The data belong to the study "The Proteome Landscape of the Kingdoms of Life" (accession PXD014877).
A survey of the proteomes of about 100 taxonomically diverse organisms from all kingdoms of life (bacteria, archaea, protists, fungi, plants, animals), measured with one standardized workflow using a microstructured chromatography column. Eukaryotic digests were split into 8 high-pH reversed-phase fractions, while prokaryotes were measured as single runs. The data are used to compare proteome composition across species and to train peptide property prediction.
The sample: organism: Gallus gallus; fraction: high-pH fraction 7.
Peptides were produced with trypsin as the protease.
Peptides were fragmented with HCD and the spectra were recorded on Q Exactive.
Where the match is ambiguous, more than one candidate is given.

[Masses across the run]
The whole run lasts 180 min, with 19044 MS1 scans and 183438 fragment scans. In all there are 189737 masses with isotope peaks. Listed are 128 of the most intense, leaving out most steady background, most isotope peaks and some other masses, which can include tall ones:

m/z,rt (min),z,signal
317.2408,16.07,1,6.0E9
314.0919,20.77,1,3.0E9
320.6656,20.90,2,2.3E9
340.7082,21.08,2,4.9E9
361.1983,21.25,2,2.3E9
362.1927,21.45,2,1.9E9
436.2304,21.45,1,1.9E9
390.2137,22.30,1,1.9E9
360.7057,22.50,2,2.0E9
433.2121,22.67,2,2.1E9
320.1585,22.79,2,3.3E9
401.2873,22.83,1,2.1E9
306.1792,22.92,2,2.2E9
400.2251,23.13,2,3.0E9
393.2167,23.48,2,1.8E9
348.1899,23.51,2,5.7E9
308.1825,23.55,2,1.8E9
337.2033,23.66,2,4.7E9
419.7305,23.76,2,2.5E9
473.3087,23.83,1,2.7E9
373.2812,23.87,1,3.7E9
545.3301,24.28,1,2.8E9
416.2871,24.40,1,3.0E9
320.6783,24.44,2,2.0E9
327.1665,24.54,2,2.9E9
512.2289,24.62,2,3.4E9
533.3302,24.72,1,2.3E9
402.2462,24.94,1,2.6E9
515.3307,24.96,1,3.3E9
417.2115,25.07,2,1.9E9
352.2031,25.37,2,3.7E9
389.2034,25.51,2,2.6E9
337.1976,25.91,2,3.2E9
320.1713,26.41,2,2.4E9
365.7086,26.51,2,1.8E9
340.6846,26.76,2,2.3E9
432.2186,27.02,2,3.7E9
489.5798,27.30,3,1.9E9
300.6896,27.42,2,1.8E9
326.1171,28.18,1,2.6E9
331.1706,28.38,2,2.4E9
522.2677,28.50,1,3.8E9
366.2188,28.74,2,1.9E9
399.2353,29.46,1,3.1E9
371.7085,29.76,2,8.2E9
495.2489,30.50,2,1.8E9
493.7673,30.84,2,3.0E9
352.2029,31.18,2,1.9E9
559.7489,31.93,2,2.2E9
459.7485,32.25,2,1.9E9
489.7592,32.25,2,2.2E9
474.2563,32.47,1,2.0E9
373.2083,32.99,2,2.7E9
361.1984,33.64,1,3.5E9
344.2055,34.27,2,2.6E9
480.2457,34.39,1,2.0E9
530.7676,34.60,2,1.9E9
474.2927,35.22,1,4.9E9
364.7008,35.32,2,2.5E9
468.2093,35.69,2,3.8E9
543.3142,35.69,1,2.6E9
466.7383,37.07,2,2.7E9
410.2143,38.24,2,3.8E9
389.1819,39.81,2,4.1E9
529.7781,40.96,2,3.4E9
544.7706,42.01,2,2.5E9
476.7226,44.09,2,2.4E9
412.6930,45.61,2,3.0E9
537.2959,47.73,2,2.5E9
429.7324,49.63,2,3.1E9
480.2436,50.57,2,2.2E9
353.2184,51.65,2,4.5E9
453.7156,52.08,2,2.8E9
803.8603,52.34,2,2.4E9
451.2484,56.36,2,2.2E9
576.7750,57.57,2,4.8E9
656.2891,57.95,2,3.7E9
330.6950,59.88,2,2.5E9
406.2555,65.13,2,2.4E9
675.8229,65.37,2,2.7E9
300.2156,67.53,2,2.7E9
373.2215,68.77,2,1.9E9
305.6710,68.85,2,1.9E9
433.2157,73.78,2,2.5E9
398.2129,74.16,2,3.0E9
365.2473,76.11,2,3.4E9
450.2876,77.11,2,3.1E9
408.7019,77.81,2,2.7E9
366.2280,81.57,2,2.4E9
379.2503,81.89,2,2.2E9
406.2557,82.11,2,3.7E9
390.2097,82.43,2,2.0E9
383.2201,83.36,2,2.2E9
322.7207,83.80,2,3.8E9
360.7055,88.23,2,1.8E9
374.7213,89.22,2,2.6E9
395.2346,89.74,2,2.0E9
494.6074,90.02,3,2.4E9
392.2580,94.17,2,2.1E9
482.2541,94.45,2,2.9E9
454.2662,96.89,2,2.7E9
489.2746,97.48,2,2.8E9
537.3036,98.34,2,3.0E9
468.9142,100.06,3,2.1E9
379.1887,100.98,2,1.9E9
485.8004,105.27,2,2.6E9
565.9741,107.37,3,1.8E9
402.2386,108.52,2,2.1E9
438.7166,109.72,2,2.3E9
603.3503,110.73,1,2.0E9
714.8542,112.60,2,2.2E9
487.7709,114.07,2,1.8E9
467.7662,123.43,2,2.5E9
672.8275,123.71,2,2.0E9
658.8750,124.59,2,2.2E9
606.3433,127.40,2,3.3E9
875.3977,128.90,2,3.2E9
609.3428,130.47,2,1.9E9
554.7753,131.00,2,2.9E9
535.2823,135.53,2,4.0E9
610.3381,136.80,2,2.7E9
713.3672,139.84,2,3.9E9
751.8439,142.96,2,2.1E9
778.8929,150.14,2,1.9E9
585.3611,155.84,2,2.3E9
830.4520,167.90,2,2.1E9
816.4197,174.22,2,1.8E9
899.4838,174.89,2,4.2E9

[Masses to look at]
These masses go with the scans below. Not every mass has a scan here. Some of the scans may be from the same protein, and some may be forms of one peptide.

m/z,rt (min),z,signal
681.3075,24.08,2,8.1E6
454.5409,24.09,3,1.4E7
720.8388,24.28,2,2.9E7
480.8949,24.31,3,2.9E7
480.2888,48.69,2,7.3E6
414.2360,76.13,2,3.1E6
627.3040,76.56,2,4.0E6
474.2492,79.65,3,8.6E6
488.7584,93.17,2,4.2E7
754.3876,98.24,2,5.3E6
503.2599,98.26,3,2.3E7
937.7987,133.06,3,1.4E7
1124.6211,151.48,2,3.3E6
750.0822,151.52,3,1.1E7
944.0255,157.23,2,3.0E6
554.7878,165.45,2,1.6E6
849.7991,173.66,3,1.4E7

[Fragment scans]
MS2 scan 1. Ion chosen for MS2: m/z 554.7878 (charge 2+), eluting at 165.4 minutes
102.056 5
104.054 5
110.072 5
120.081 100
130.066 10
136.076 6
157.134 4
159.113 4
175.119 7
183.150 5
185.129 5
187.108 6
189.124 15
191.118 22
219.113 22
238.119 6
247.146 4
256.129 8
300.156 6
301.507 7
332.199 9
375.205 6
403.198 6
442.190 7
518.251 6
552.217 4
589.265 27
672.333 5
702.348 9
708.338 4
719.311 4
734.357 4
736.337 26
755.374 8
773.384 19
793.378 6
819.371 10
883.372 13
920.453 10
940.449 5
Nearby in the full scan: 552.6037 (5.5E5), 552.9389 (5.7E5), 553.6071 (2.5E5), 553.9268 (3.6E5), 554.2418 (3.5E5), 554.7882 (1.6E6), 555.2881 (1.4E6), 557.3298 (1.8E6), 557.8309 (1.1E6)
Ions assigned: 189.124 is y(2) +VA | 219.113 is b(2) +AF | 332.199 is b(3) +L | 702.348 is b(7) | 773.384 is b(8) +A | 920.453 is b(9) +F | 755.374 is b(8)-H2O | 191.118 is a(2) | 157.134 is int. LA-CO | 185.129 is int. LA | 238.119 is int. PSA-H2O | 247.146 is int. FV | 256.129 is int. PSA | 300.156 is int. LAD | 403.198 is int. PSAF | 120.081 is immonium F
Potential peptides:
* AFLADPSAFVA, 0.99
Protein: Large ribosomal subunit protein uL10 (RPLP0, P47826) (or a close relative)

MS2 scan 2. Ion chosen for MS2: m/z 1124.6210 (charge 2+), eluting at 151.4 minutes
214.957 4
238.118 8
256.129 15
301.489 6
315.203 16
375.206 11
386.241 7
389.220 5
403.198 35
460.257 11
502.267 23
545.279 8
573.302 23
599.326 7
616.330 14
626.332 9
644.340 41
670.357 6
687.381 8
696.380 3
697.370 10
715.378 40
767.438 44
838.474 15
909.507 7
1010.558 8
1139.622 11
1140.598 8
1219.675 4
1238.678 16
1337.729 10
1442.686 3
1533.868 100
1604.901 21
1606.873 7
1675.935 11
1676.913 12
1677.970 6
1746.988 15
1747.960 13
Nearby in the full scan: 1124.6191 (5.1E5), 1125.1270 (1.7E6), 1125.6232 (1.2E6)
Ions assigned: 315.203 is y(3) +PAK | 386.241 is y(4) +A | 767.438 is y(9) | 838.474 is y(10) +A | 909.507 is y(11) +A | 1139.622 is y(13) +ET | 1337.729 is y(15) +VV | 1533.868 is y(17) +PV | 1604.901 is y(18) +A | 1675.935 is y(19) +A | 1746.988 is y(20) +A | 256.129 is b(3) +PSA | 403.198 is b(4) +F | 502.267 is b(5) +V | 573.302 is b(6) +A | 644.340 is b(7) +A | 715.378 is b(8) +A | 1010.558 is b(11) +PVV | 1238.678 is b(13) +VE | 238.118 is b(3)-H2O | 626.332 is b(7)-H2O | 697.370 is b(8)-H2O | 375.206 is a(4) | 687.381 is a(8) | 389.220 is int. AFVA
Potential peptides:
* PSAFVAAAPVVVETAAPAAAAAPAK, 0.99
Protein: Large ribosomal subunit protein uL10 (RPLP0, P47826)

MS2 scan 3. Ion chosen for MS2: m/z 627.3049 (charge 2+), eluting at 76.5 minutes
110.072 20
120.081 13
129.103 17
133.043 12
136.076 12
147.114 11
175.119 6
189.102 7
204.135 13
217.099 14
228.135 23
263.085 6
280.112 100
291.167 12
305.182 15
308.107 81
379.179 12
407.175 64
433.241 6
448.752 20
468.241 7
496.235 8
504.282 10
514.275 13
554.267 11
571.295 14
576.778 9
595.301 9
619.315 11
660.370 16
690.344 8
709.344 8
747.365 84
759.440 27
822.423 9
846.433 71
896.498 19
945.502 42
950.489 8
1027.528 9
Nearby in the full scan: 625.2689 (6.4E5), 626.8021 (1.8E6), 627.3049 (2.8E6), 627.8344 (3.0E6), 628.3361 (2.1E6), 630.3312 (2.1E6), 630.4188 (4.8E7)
Ions assigned: 147.114 is y(1) +K | 291.167 is y(3) +GS | 504.282 is y(5) +NV | 690.344 is y(7) +AD | 747.365 is y(8) +G | 846.433 is y(9) +V | 945.502 is y(10) +V | 308.107 is b(2) +C(cam)F | 407.175 is b(3) +V | 129.103 is y(1)-H2O | 133.043 is a(1) | 280.112 is a(2) | 379.179 is a(3) | 228.135 is int. VGA | 120.081 is immonium F
Potential peptides:
* C(cam)FVVGADNVGSK with an M+1 precursor, 0.99
Protein: Large ribosomal subunit protein uL10 (RPLP0, P47826)

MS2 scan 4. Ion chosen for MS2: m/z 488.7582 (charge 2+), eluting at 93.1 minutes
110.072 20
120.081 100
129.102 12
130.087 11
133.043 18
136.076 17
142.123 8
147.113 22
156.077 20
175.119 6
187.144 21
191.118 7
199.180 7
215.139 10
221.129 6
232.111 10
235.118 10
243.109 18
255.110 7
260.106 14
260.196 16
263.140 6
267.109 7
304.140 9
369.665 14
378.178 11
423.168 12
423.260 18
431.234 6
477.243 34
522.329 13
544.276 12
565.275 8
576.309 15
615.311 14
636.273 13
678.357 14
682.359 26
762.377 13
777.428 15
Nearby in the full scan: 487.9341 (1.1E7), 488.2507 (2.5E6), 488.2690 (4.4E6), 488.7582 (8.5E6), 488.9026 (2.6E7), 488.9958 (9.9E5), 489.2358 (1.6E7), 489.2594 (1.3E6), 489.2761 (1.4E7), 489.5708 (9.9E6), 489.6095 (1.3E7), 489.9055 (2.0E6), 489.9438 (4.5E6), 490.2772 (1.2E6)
Ions assigned: 156.077 is y(1) +H | 243.109 is y(2) +S | 544.276 is y(5) +STL | 615.311 is y(6) +A | 762.377 is y(7) +F | 215.139 is b(2) +LT | 187.144 is a(2) | 110.072 is immonium H | 120.081 is immonium F
Potential peptides:
* LTFASTLSH, 0.99
Protein: DNA-directed RNA polymerase subunit beta (POLR2B, A0A8V0XJR3)

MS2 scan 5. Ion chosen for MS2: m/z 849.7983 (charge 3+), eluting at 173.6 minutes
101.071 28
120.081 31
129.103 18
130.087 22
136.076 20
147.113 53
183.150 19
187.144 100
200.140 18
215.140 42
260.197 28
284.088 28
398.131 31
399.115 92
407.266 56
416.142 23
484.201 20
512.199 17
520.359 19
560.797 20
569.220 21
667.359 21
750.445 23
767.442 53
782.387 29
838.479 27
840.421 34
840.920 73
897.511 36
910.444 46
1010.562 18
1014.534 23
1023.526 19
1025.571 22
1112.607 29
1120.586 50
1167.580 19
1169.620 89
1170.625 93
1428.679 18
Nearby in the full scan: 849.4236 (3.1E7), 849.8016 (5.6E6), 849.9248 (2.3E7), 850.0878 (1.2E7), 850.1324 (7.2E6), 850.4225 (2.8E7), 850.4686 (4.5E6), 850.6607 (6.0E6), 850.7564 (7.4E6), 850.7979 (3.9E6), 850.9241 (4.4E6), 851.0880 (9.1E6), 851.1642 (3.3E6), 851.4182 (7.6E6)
Relative to scan 2, the neutral mass is about 299.15 Da heavier. Recurring here: that scan's y(9) and y(10). Shifted by that mass: scan 2's b(8) to 1014.534 (b(11) here).
Ions assigned: 147.113 is y(1) +K | 767.442 is y(9) | 838.479 is y(10) +A | 1010.562 is y(12) +TA | 1014.534 is b(11) | 129.103 is y(1)-H2O | 130.087 is y(1)-NH3 | 200.140 is y(2)-H2O | 120.081 is immonium F
Potential peptides:
* LADPSAFVAAAPVVVETAAPAAAAAPAK, 0.60
* other, 0.40
Protein: Large ribosomal subunit protein uL10 (RPLP0, P47826), if the peptide is right

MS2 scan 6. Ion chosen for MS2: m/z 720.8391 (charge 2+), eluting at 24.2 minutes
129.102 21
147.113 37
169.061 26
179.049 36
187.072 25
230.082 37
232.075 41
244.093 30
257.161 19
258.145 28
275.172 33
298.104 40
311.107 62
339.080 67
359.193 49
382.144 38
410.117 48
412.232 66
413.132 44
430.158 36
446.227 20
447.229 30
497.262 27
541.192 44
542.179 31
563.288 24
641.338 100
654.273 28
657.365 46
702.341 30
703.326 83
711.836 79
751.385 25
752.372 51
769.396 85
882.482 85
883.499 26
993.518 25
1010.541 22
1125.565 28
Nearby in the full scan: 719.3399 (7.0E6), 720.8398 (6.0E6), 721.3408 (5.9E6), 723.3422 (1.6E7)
Ions assigned: 147.113 is y(1) +K | 275.172 is y(2) +Q | 412.232 is y(3) +H | 641.338 is y(5) +TQ | 769.396 is y(6) +Q | 882.482 is y(7) +L | 1010.541 is y(8) +Q | 1125.565 is y(9) +D | 563.288 is y(9)++ | 187.072 is b(2) +EG | 129.102 is y(1)-H2O | 257.161 is y(2)-H2O | 258.145 is y(2)-NH3 | 751.385 is y(6)-H2O | 752.372 is y(6)-NH3 | 993.518 is y(8)-NH3 | 497.262 is y(8)-NH3++ | 169.061 is b(2)-H2O | 298.104 is b(3)-H2O | 413.132 is b(4)-H2O | 541.192 is b(5)-H2O | 542.179 is b(5)-NH3 | 654.273 is b(6)-H2O | 711.836 is precursor-H2O++ | 244.093 is int. DQ | 430.158 is int. GEDQ
Potential peptides:
* EGEDQLQTQHQK, 0.99
Protein: DNA-directed RNA polymerase subunit beta (POLR2B, A0A8V0XJR3)

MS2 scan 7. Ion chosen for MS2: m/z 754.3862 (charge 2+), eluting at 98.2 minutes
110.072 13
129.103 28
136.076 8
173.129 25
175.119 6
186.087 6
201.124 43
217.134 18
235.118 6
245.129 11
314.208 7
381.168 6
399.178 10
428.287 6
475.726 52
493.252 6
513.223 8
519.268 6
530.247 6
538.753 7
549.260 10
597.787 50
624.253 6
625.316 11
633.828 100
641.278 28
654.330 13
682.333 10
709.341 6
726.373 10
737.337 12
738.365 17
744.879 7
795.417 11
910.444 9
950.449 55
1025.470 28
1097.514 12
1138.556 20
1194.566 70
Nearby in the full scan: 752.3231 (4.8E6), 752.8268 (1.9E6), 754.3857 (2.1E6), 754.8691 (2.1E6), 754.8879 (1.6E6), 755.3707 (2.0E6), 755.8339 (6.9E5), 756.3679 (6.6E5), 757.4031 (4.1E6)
Ions assigned: 175.119 is y(1) +R | 738.365 is y(6) | 950.449 is y(8) +PD | 475.726 is y(8)++ | 1097.514 is y(9) +F | 549.260 is y(9)++ | 1194.566 is y(10) +P | 597.787 is y(10)++ | 654.330 is y(11)++ +I | 201.124 is b(2) +SI | 314.208 is b(3) +I | 173.129 is a(2) | 217.134 is int. PF-CO | 245.129 is int. PF | 110.072 is immonium H
Potential peptides:
* SIIPFPDHNQSPR, 0.99
Protein: DNA-directed RNA polymerase subunit beta (POLR2B, A0A8V0XJR3) (or a close relative)

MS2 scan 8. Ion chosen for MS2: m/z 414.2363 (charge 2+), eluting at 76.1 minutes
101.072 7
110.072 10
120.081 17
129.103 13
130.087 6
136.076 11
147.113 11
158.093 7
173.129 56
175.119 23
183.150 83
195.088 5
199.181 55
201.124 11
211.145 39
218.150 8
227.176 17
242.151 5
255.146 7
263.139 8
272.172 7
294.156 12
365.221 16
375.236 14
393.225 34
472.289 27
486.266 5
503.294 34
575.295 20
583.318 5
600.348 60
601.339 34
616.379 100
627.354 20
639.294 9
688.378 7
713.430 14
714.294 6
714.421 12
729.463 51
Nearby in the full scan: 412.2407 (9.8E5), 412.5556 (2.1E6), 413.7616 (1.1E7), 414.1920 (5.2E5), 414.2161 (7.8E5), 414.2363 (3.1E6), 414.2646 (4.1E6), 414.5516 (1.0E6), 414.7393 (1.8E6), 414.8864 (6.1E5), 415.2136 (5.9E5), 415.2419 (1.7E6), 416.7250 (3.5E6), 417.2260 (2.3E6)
Ions assigned: 147.113 is y(1) +K | 218.150 is y(2) +A | 365.221 is y(3) +F | 627.354 is y(5) +YV | 201.124 is b(2) +TV | 129.103 is y(1)-H2O | 130.087 is y(1)-NH3 | 173.129 is a(2) | 120.081 is immonium F | 136.076 is immonium Y
Potential peptides:
* TVYVFAK, 0.55
* other, 0.45
Protein: DNA-directed RNA polymerase subunit beta (POLR2B, A0A8V0XJR3), if the peptide is right

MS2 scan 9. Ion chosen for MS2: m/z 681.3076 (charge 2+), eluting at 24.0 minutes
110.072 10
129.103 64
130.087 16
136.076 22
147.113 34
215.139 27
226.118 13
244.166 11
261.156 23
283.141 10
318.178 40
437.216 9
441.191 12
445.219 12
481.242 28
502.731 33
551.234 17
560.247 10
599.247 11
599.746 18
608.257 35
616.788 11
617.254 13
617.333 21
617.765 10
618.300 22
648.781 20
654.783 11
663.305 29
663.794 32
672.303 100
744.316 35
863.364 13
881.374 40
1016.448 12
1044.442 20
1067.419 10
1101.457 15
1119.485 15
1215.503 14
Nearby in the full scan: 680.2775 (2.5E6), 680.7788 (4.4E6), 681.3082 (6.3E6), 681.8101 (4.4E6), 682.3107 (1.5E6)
Ions assigned: 147.113 is y(1) +K | 261.156 is y(2) +N | 318.178 is y(3) +G | 481.242 is y(4) +Y | 618.300 is y(5) +H | 445.219 is y(7)++ +RD | 502.731 is y(8)++ +D | 1119.485 is y(9) +D | 560.247 is y(9)++ | 616.788 is y(10)++ +L | 744.316 is b(6) | 881.374 is b(7) +H | 441.191 is b(7)++ | 1044.442 is b(8) +Y | 1101.457 is b(9) +G | 551.234 is b(9)++ | 1215.503 is b(10) +N | 608.257 is b(10)++ | 129.103 is y(1)-H2O | 130.087 is y(1)-NH3 | 863.364 is b(7)-H2O | 599.247 is b(10)-H2O++ | 599.746 is b(10)-NH3++ | 215.139 is a(2) | 1016.448 is a(8) | 672.303 is precursor-H2O++ | 110.072 is immonium H | 136.076 is immonium Y
Potential peptides:
* ELDDRDHYGNK, 0.99
Protein: DNA-directed RNA polymerase subunit beta (POLR2B, A0A8V0XJR3)

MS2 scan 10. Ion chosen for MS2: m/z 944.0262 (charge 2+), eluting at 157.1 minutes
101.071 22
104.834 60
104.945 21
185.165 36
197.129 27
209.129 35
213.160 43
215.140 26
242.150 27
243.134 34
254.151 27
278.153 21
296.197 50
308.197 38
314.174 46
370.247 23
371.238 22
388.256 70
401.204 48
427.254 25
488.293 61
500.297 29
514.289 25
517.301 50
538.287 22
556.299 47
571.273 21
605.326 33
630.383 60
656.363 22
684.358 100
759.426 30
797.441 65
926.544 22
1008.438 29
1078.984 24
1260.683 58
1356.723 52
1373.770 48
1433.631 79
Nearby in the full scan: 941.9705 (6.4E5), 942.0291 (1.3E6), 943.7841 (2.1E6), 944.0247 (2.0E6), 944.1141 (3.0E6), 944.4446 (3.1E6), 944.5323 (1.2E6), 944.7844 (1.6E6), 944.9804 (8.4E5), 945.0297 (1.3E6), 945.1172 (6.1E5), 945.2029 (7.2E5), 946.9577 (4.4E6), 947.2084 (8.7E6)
Ions assigned: 605.326 is y(5) | 1260.683 is y(11) | 1373.770 is y(12) +L | 401.204 is b(4) | 514.289 is b(5) +I | 254.151 is b(3)-H2O | 101.071 is immonium Q
Potential peptides:
* GTIEILSDVQLIK(cam)TGDK, 0.35
* other, 0.65
Protein: Large ribosomal subunit protein uL10 (RPLP0, P47826) (or a close relative), if the peptide is right

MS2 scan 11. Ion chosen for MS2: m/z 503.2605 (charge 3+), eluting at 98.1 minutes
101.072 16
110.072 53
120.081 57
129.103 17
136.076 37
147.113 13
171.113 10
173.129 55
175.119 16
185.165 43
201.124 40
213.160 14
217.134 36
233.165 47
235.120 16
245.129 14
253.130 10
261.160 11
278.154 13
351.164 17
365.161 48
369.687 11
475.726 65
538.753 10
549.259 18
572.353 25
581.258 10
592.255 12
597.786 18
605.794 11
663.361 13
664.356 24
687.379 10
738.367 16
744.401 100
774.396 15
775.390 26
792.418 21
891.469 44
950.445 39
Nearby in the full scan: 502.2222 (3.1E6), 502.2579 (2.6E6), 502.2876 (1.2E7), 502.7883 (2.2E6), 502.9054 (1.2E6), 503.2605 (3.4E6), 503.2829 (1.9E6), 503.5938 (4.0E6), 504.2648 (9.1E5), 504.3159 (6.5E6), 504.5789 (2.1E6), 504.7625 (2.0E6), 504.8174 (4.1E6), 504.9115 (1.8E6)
Same neutral mass as scan 7, at another charge and at about the same time. Shared peaks include that scan's b(2), y(1), y(6), y(8), y(8)++, y(9)++ and y(10)++.
Ions assigned: 175.119 is y(1) +R | 738.367 is y(6) | 369.687 is y(6)++ | 950.445 is y(8) +PD | 475.726 is y(8)++ | 549.259 is y(9)++ +F | 597.786 is y(10)++ +P | 201.124 is b(2) +SI | 173.129 is a(2) | 101.072 is immonium Q | 110.072 is immonium H | 120.081 is immonium F
Potential peptides:
* SIIPFPDHNQSPR, 0.99
Protein: DNA-directed RNA polymerase subunit beta (POLR2B, A0A8V0XJR3) (or a close relative)

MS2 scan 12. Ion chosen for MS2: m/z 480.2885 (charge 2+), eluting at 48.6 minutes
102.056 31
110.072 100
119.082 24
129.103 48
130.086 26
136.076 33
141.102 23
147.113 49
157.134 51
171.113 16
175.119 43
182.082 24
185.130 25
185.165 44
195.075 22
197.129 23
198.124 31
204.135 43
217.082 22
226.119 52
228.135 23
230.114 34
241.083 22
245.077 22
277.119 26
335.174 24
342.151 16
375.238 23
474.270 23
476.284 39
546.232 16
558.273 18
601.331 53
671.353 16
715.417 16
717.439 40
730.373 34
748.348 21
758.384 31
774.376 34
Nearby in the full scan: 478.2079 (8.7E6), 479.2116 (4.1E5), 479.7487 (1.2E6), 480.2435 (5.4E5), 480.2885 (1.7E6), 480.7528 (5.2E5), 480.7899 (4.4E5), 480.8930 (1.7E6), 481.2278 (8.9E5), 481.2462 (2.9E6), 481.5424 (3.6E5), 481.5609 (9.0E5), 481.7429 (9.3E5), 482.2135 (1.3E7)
Ions assigned: 147.113 is y(1) +K | 204.135 is y(2) +G | 335.174 is y(3) +M | 717.439 is y(7) | 129.103 is y(1)-H2O | 130.086 is y(1)-NH3 | 226.119 is b(2)-NH3 | 198.124 is b(4)-H2O++
Potential peptides:
* GK(cam)AVVLMGK, 0.70
* (cam)-GKAVVLMGK, 0.05
* other, 0.25
These differ only in where the modification sits.
Protein: Large ribosomal subunit protein uL10 (RPLP0, P47826), if the peptide is right

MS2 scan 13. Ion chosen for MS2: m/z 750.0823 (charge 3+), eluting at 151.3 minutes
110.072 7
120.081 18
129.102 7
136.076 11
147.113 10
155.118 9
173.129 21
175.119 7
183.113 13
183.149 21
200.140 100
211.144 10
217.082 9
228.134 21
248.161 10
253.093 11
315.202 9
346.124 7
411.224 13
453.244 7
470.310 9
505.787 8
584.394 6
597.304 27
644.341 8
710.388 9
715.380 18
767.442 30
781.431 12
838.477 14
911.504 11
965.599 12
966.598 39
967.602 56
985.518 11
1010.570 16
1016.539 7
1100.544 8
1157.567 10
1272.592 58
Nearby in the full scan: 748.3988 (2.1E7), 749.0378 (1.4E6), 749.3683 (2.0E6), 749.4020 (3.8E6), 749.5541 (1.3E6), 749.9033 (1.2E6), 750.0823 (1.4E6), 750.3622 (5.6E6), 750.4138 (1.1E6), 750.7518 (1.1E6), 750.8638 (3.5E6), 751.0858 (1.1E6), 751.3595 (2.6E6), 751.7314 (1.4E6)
Same neutral mass as scan 2, in a different charge state and at about the same time. Shared peaks include that scan's b(7), b(8), b(11), y(3), y(9) and y(10).
Ions assigned: 147.113 is y(1) +K | 315.202 is y(3) +PA | 767.442 is y(9) | 838.477 is y(10) +A | 505.787 is y(12)++ +TA | 644.341 is b(7) | 715.380 is b(8) +A | 911.504 is b(10) +PV | 1010.570 is b(11) +V | 129.102 is y(1)-H2O | 200.140 is y(2)-H2O | 228.134 is a(3) | 453.244 is int. PAAAAA | 120.081 is immonium F
Potential peptides:
* PSAFVAAAPVVVETAAPAAAAAPAK, 0.90
Protein: Large ribosomal subunit protein uL10 (RPLP0, P47826)

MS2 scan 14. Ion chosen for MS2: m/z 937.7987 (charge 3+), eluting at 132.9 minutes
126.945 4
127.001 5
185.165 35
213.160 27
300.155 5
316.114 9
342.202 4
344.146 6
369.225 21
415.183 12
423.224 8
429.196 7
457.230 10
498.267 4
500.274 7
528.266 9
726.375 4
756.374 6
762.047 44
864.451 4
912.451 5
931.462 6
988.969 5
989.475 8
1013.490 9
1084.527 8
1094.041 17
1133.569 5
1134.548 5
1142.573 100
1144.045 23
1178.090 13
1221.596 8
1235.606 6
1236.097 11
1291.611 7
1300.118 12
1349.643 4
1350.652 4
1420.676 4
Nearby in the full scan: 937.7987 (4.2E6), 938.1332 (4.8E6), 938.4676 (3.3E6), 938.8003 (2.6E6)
Ions assigned: 369.225 is y(3) +PPR | 498.267 is y(4) +E | 726.375 is y(6) +VE | 912.451 is y(8) +GE | 1013.490 is y(9) +T | 1084.527 is y(10) +A | 1221.596 is y(11) +H | 1349.643 is y(12) +Q | 1420.676 is y(13) +A | 931.462 is y(17)++ | 988.969 is y(18)++ +D | 1094.041 is y(20)++ +PI | 1142.573 is y(21)++ +P | 1178.090 is y(22)++ +A | 1235.606 is y(23)++ +D | 1300.118 is y(24)++ +E | 213.160 is b(2) +IV | 342.202 is b(3) +E | 457.230 is b(4) +D | 528.266 is b(5) +A | 1133.569 is y(21)-H2O++ | 1291.611 is y(24)-NH3++ | 185.165 is a(2) | 500.274 is a(5) | 316.114 is int. EDA | 344.146 is int. VED | 415.183 is int. VEDA | 423.224 is int. PPID | 989.475 is y(18)++ isotope | 1236.097 is y(23)++ isotope | 1350.652 is y(12) isotope
Potential peptides:
* IVEDAPPIDLQAEAQHATGEVEEPPR, 0.99
Protein: DNA-directed RNA polymerase subunit beta (POLR2B, A0A8V0XJR3)

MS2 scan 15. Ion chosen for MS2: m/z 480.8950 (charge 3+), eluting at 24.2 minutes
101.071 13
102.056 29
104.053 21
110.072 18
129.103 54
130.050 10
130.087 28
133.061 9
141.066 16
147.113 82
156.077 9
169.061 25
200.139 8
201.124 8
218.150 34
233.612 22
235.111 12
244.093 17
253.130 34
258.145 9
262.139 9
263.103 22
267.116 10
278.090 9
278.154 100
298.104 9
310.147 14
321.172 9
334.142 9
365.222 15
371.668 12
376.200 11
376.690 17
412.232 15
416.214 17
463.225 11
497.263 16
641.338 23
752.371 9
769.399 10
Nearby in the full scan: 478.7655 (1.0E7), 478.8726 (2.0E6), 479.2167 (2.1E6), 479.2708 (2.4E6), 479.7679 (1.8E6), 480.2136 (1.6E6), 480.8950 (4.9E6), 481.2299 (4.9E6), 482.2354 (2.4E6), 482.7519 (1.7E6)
Same neutral mass as scan 6, at another charge and at about the same time. Recurring here: scan 6's y(1), y(3), y(5) and y(6).
Ions assigned: 147.113 is y(1) +K | 412.232 is y(3) +HQ | 641.338 is y(5) +TQ | 321.172 is y(5)++ | 769.399 is y(6) +Q | 129.103 is y(1)-H2O | 130.087 is y(1)-NH3 | 258.145 is y(2)-NH3 | 752.371 is y(6)-NH3 | 376.200 is y(6)-H2O++ | 376.690 is y(6)-NH3++ | 497.263 is y(8)-NH3++ | 169.061 is b(2)-H2O | 298.104 is b(3)-H2O | 102.056 is a(1) | 101.071 is immonium Q | 110.072 is immonium H
Potential peptides:
* EGEDQLQTQHQK, 0.90
Protein: DNA-directed RNA polymerase subunit beta (POLR2B, A0A8V0XJR3)

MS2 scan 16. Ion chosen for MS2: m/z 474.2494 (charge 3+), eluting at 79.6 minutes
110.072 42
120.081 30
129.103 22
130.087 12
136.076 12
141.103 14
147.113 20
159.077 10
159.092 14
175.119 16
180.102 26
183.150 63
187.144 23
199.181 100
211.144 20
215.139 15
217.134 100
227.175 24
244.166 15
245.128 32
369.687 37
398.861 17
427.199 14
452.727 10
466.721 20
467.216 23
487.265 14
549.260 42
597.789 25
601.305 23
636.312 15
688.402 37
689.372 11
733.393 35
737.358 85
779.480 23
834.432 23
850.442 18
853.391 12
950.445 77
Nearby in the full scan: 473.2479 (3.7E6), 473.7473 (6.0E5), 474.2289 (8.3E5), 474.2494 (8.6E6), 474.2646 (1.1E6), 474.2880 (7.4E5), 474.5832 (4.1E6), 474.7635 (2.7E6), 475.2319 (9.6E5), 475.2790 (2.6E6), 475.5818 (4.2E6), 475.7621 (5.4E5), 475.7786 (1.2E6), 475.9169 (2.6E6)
Compared with scan 7, this peptide measures about 87.03 Da lighter. Shared peaks include scan 7's y(1), y(8), y(9)++ and y(10)++. Moved by the same mass: that scan's b(3) to 227.175 (b(2) here).
Ions assigned: 175.119 is y(1) +R | 487.265 is y(4) +QSP | 601.305 is y(5) +N | 369.687 is y(6)++ +H | 853.391 is y(7) +D | 427.199 is y(7)++ | 950.445 is y(8) +P | 549.260 is y(9)++ +F | 597.789 is y(10)++ +P | 398.861 is y(10)+++ | 227.175 is b(2) +II | 466.721 is y(8)-H2O++ | 467.216 is y(8)-NH3++ | 199.181 is a(2) | 183.150 is int. IP-CO | 211.144 is int. IP | 217.134 is int. PF-CO | 245.128 is int. PF | 110.072 is immonium H | 120.081 is immonium F
Potential peptides:
* IIPFPDHNQSPR, 0.98
Protein: DNA-directed RNA polymerase subunit beta (POLR2B, A0A8V0XJR3) (or a close relative)

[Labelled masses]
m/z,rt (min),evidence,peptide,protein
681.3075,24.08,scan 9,ELDDRDHYGNK,POLR2B
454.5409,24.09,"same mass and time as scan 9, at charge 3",ELDDRDHYGNK,POLR2B
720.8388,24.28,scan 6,EGEDQLQTQHQK,POLR2B
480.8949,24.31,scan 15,EGEDQLQTQHQK,POLR2B
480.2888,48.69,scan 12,GK(cam)AVVLMGK (uncertain),"RPLP0, if the peptide is right"
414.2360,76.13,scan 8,TVYVFAK (uncertain),"POLR2B, if the peptide is right"
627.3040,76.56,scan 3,C(cam)FVVGADNVGSK with an M+1 precursor,RPLP0
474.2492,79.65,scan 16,IIPFPDHNQSPR,POLR2B (or a close relative)
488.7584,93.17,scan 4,LTFASTLSH,POLR2B
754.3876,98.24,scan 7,SIIPFPDHNQSPR,POLR2B (or a close relative)
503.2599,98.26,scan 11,SIIPFPDHNQSPR,POLR2B (or a close relative)
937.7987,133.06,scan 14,IVEDAPPIDLQAEAQHATGEVEEPPR,POLR2B
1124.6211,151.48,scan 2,PSAFVAAAPVVVETAAPAAAAAPAK,RPLP0
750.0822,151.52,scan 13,PSAFVAAAPVVVETAAPAAAAAPAK,RPLP0
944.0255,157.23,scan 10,GTIEILSDVQLIK(cam)TGDK (only a guess),"RPLP0 (or a close relative), if the peptide is right"
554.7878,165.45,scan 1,AFLADPSAFVA,RPLP0 (or a close relative)
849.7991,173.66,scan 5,LADPSAFVAAAPVVVETAAPAAAAAPAK (uncertain),"RPLP0, if the peptide is right"

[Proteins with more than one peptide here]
- Scans 1, 2, 3 and 13: 3 peptides of Large ribosomal subunit protein uL10 (RPLP0, P47826). These scans cover residues 27-38 and 267-296 of its 316 residues. 1 of the peptides could also come from a close relative. Scans 5, 10 and 12 may belong here too.
- Scans 4, 6, 7, 9, 11, 14, 15 and 16: 6 peptides of DNA-directed RNA polymerase subunit beta (POLR2B, A0A8V0XJR3). These scans cover residues 76-101, 153-164, 399-409, 491-499 and 727-739 of its 1192 residues. 2 of the peptides could also come from a close relative. Scan 8 may belong here too.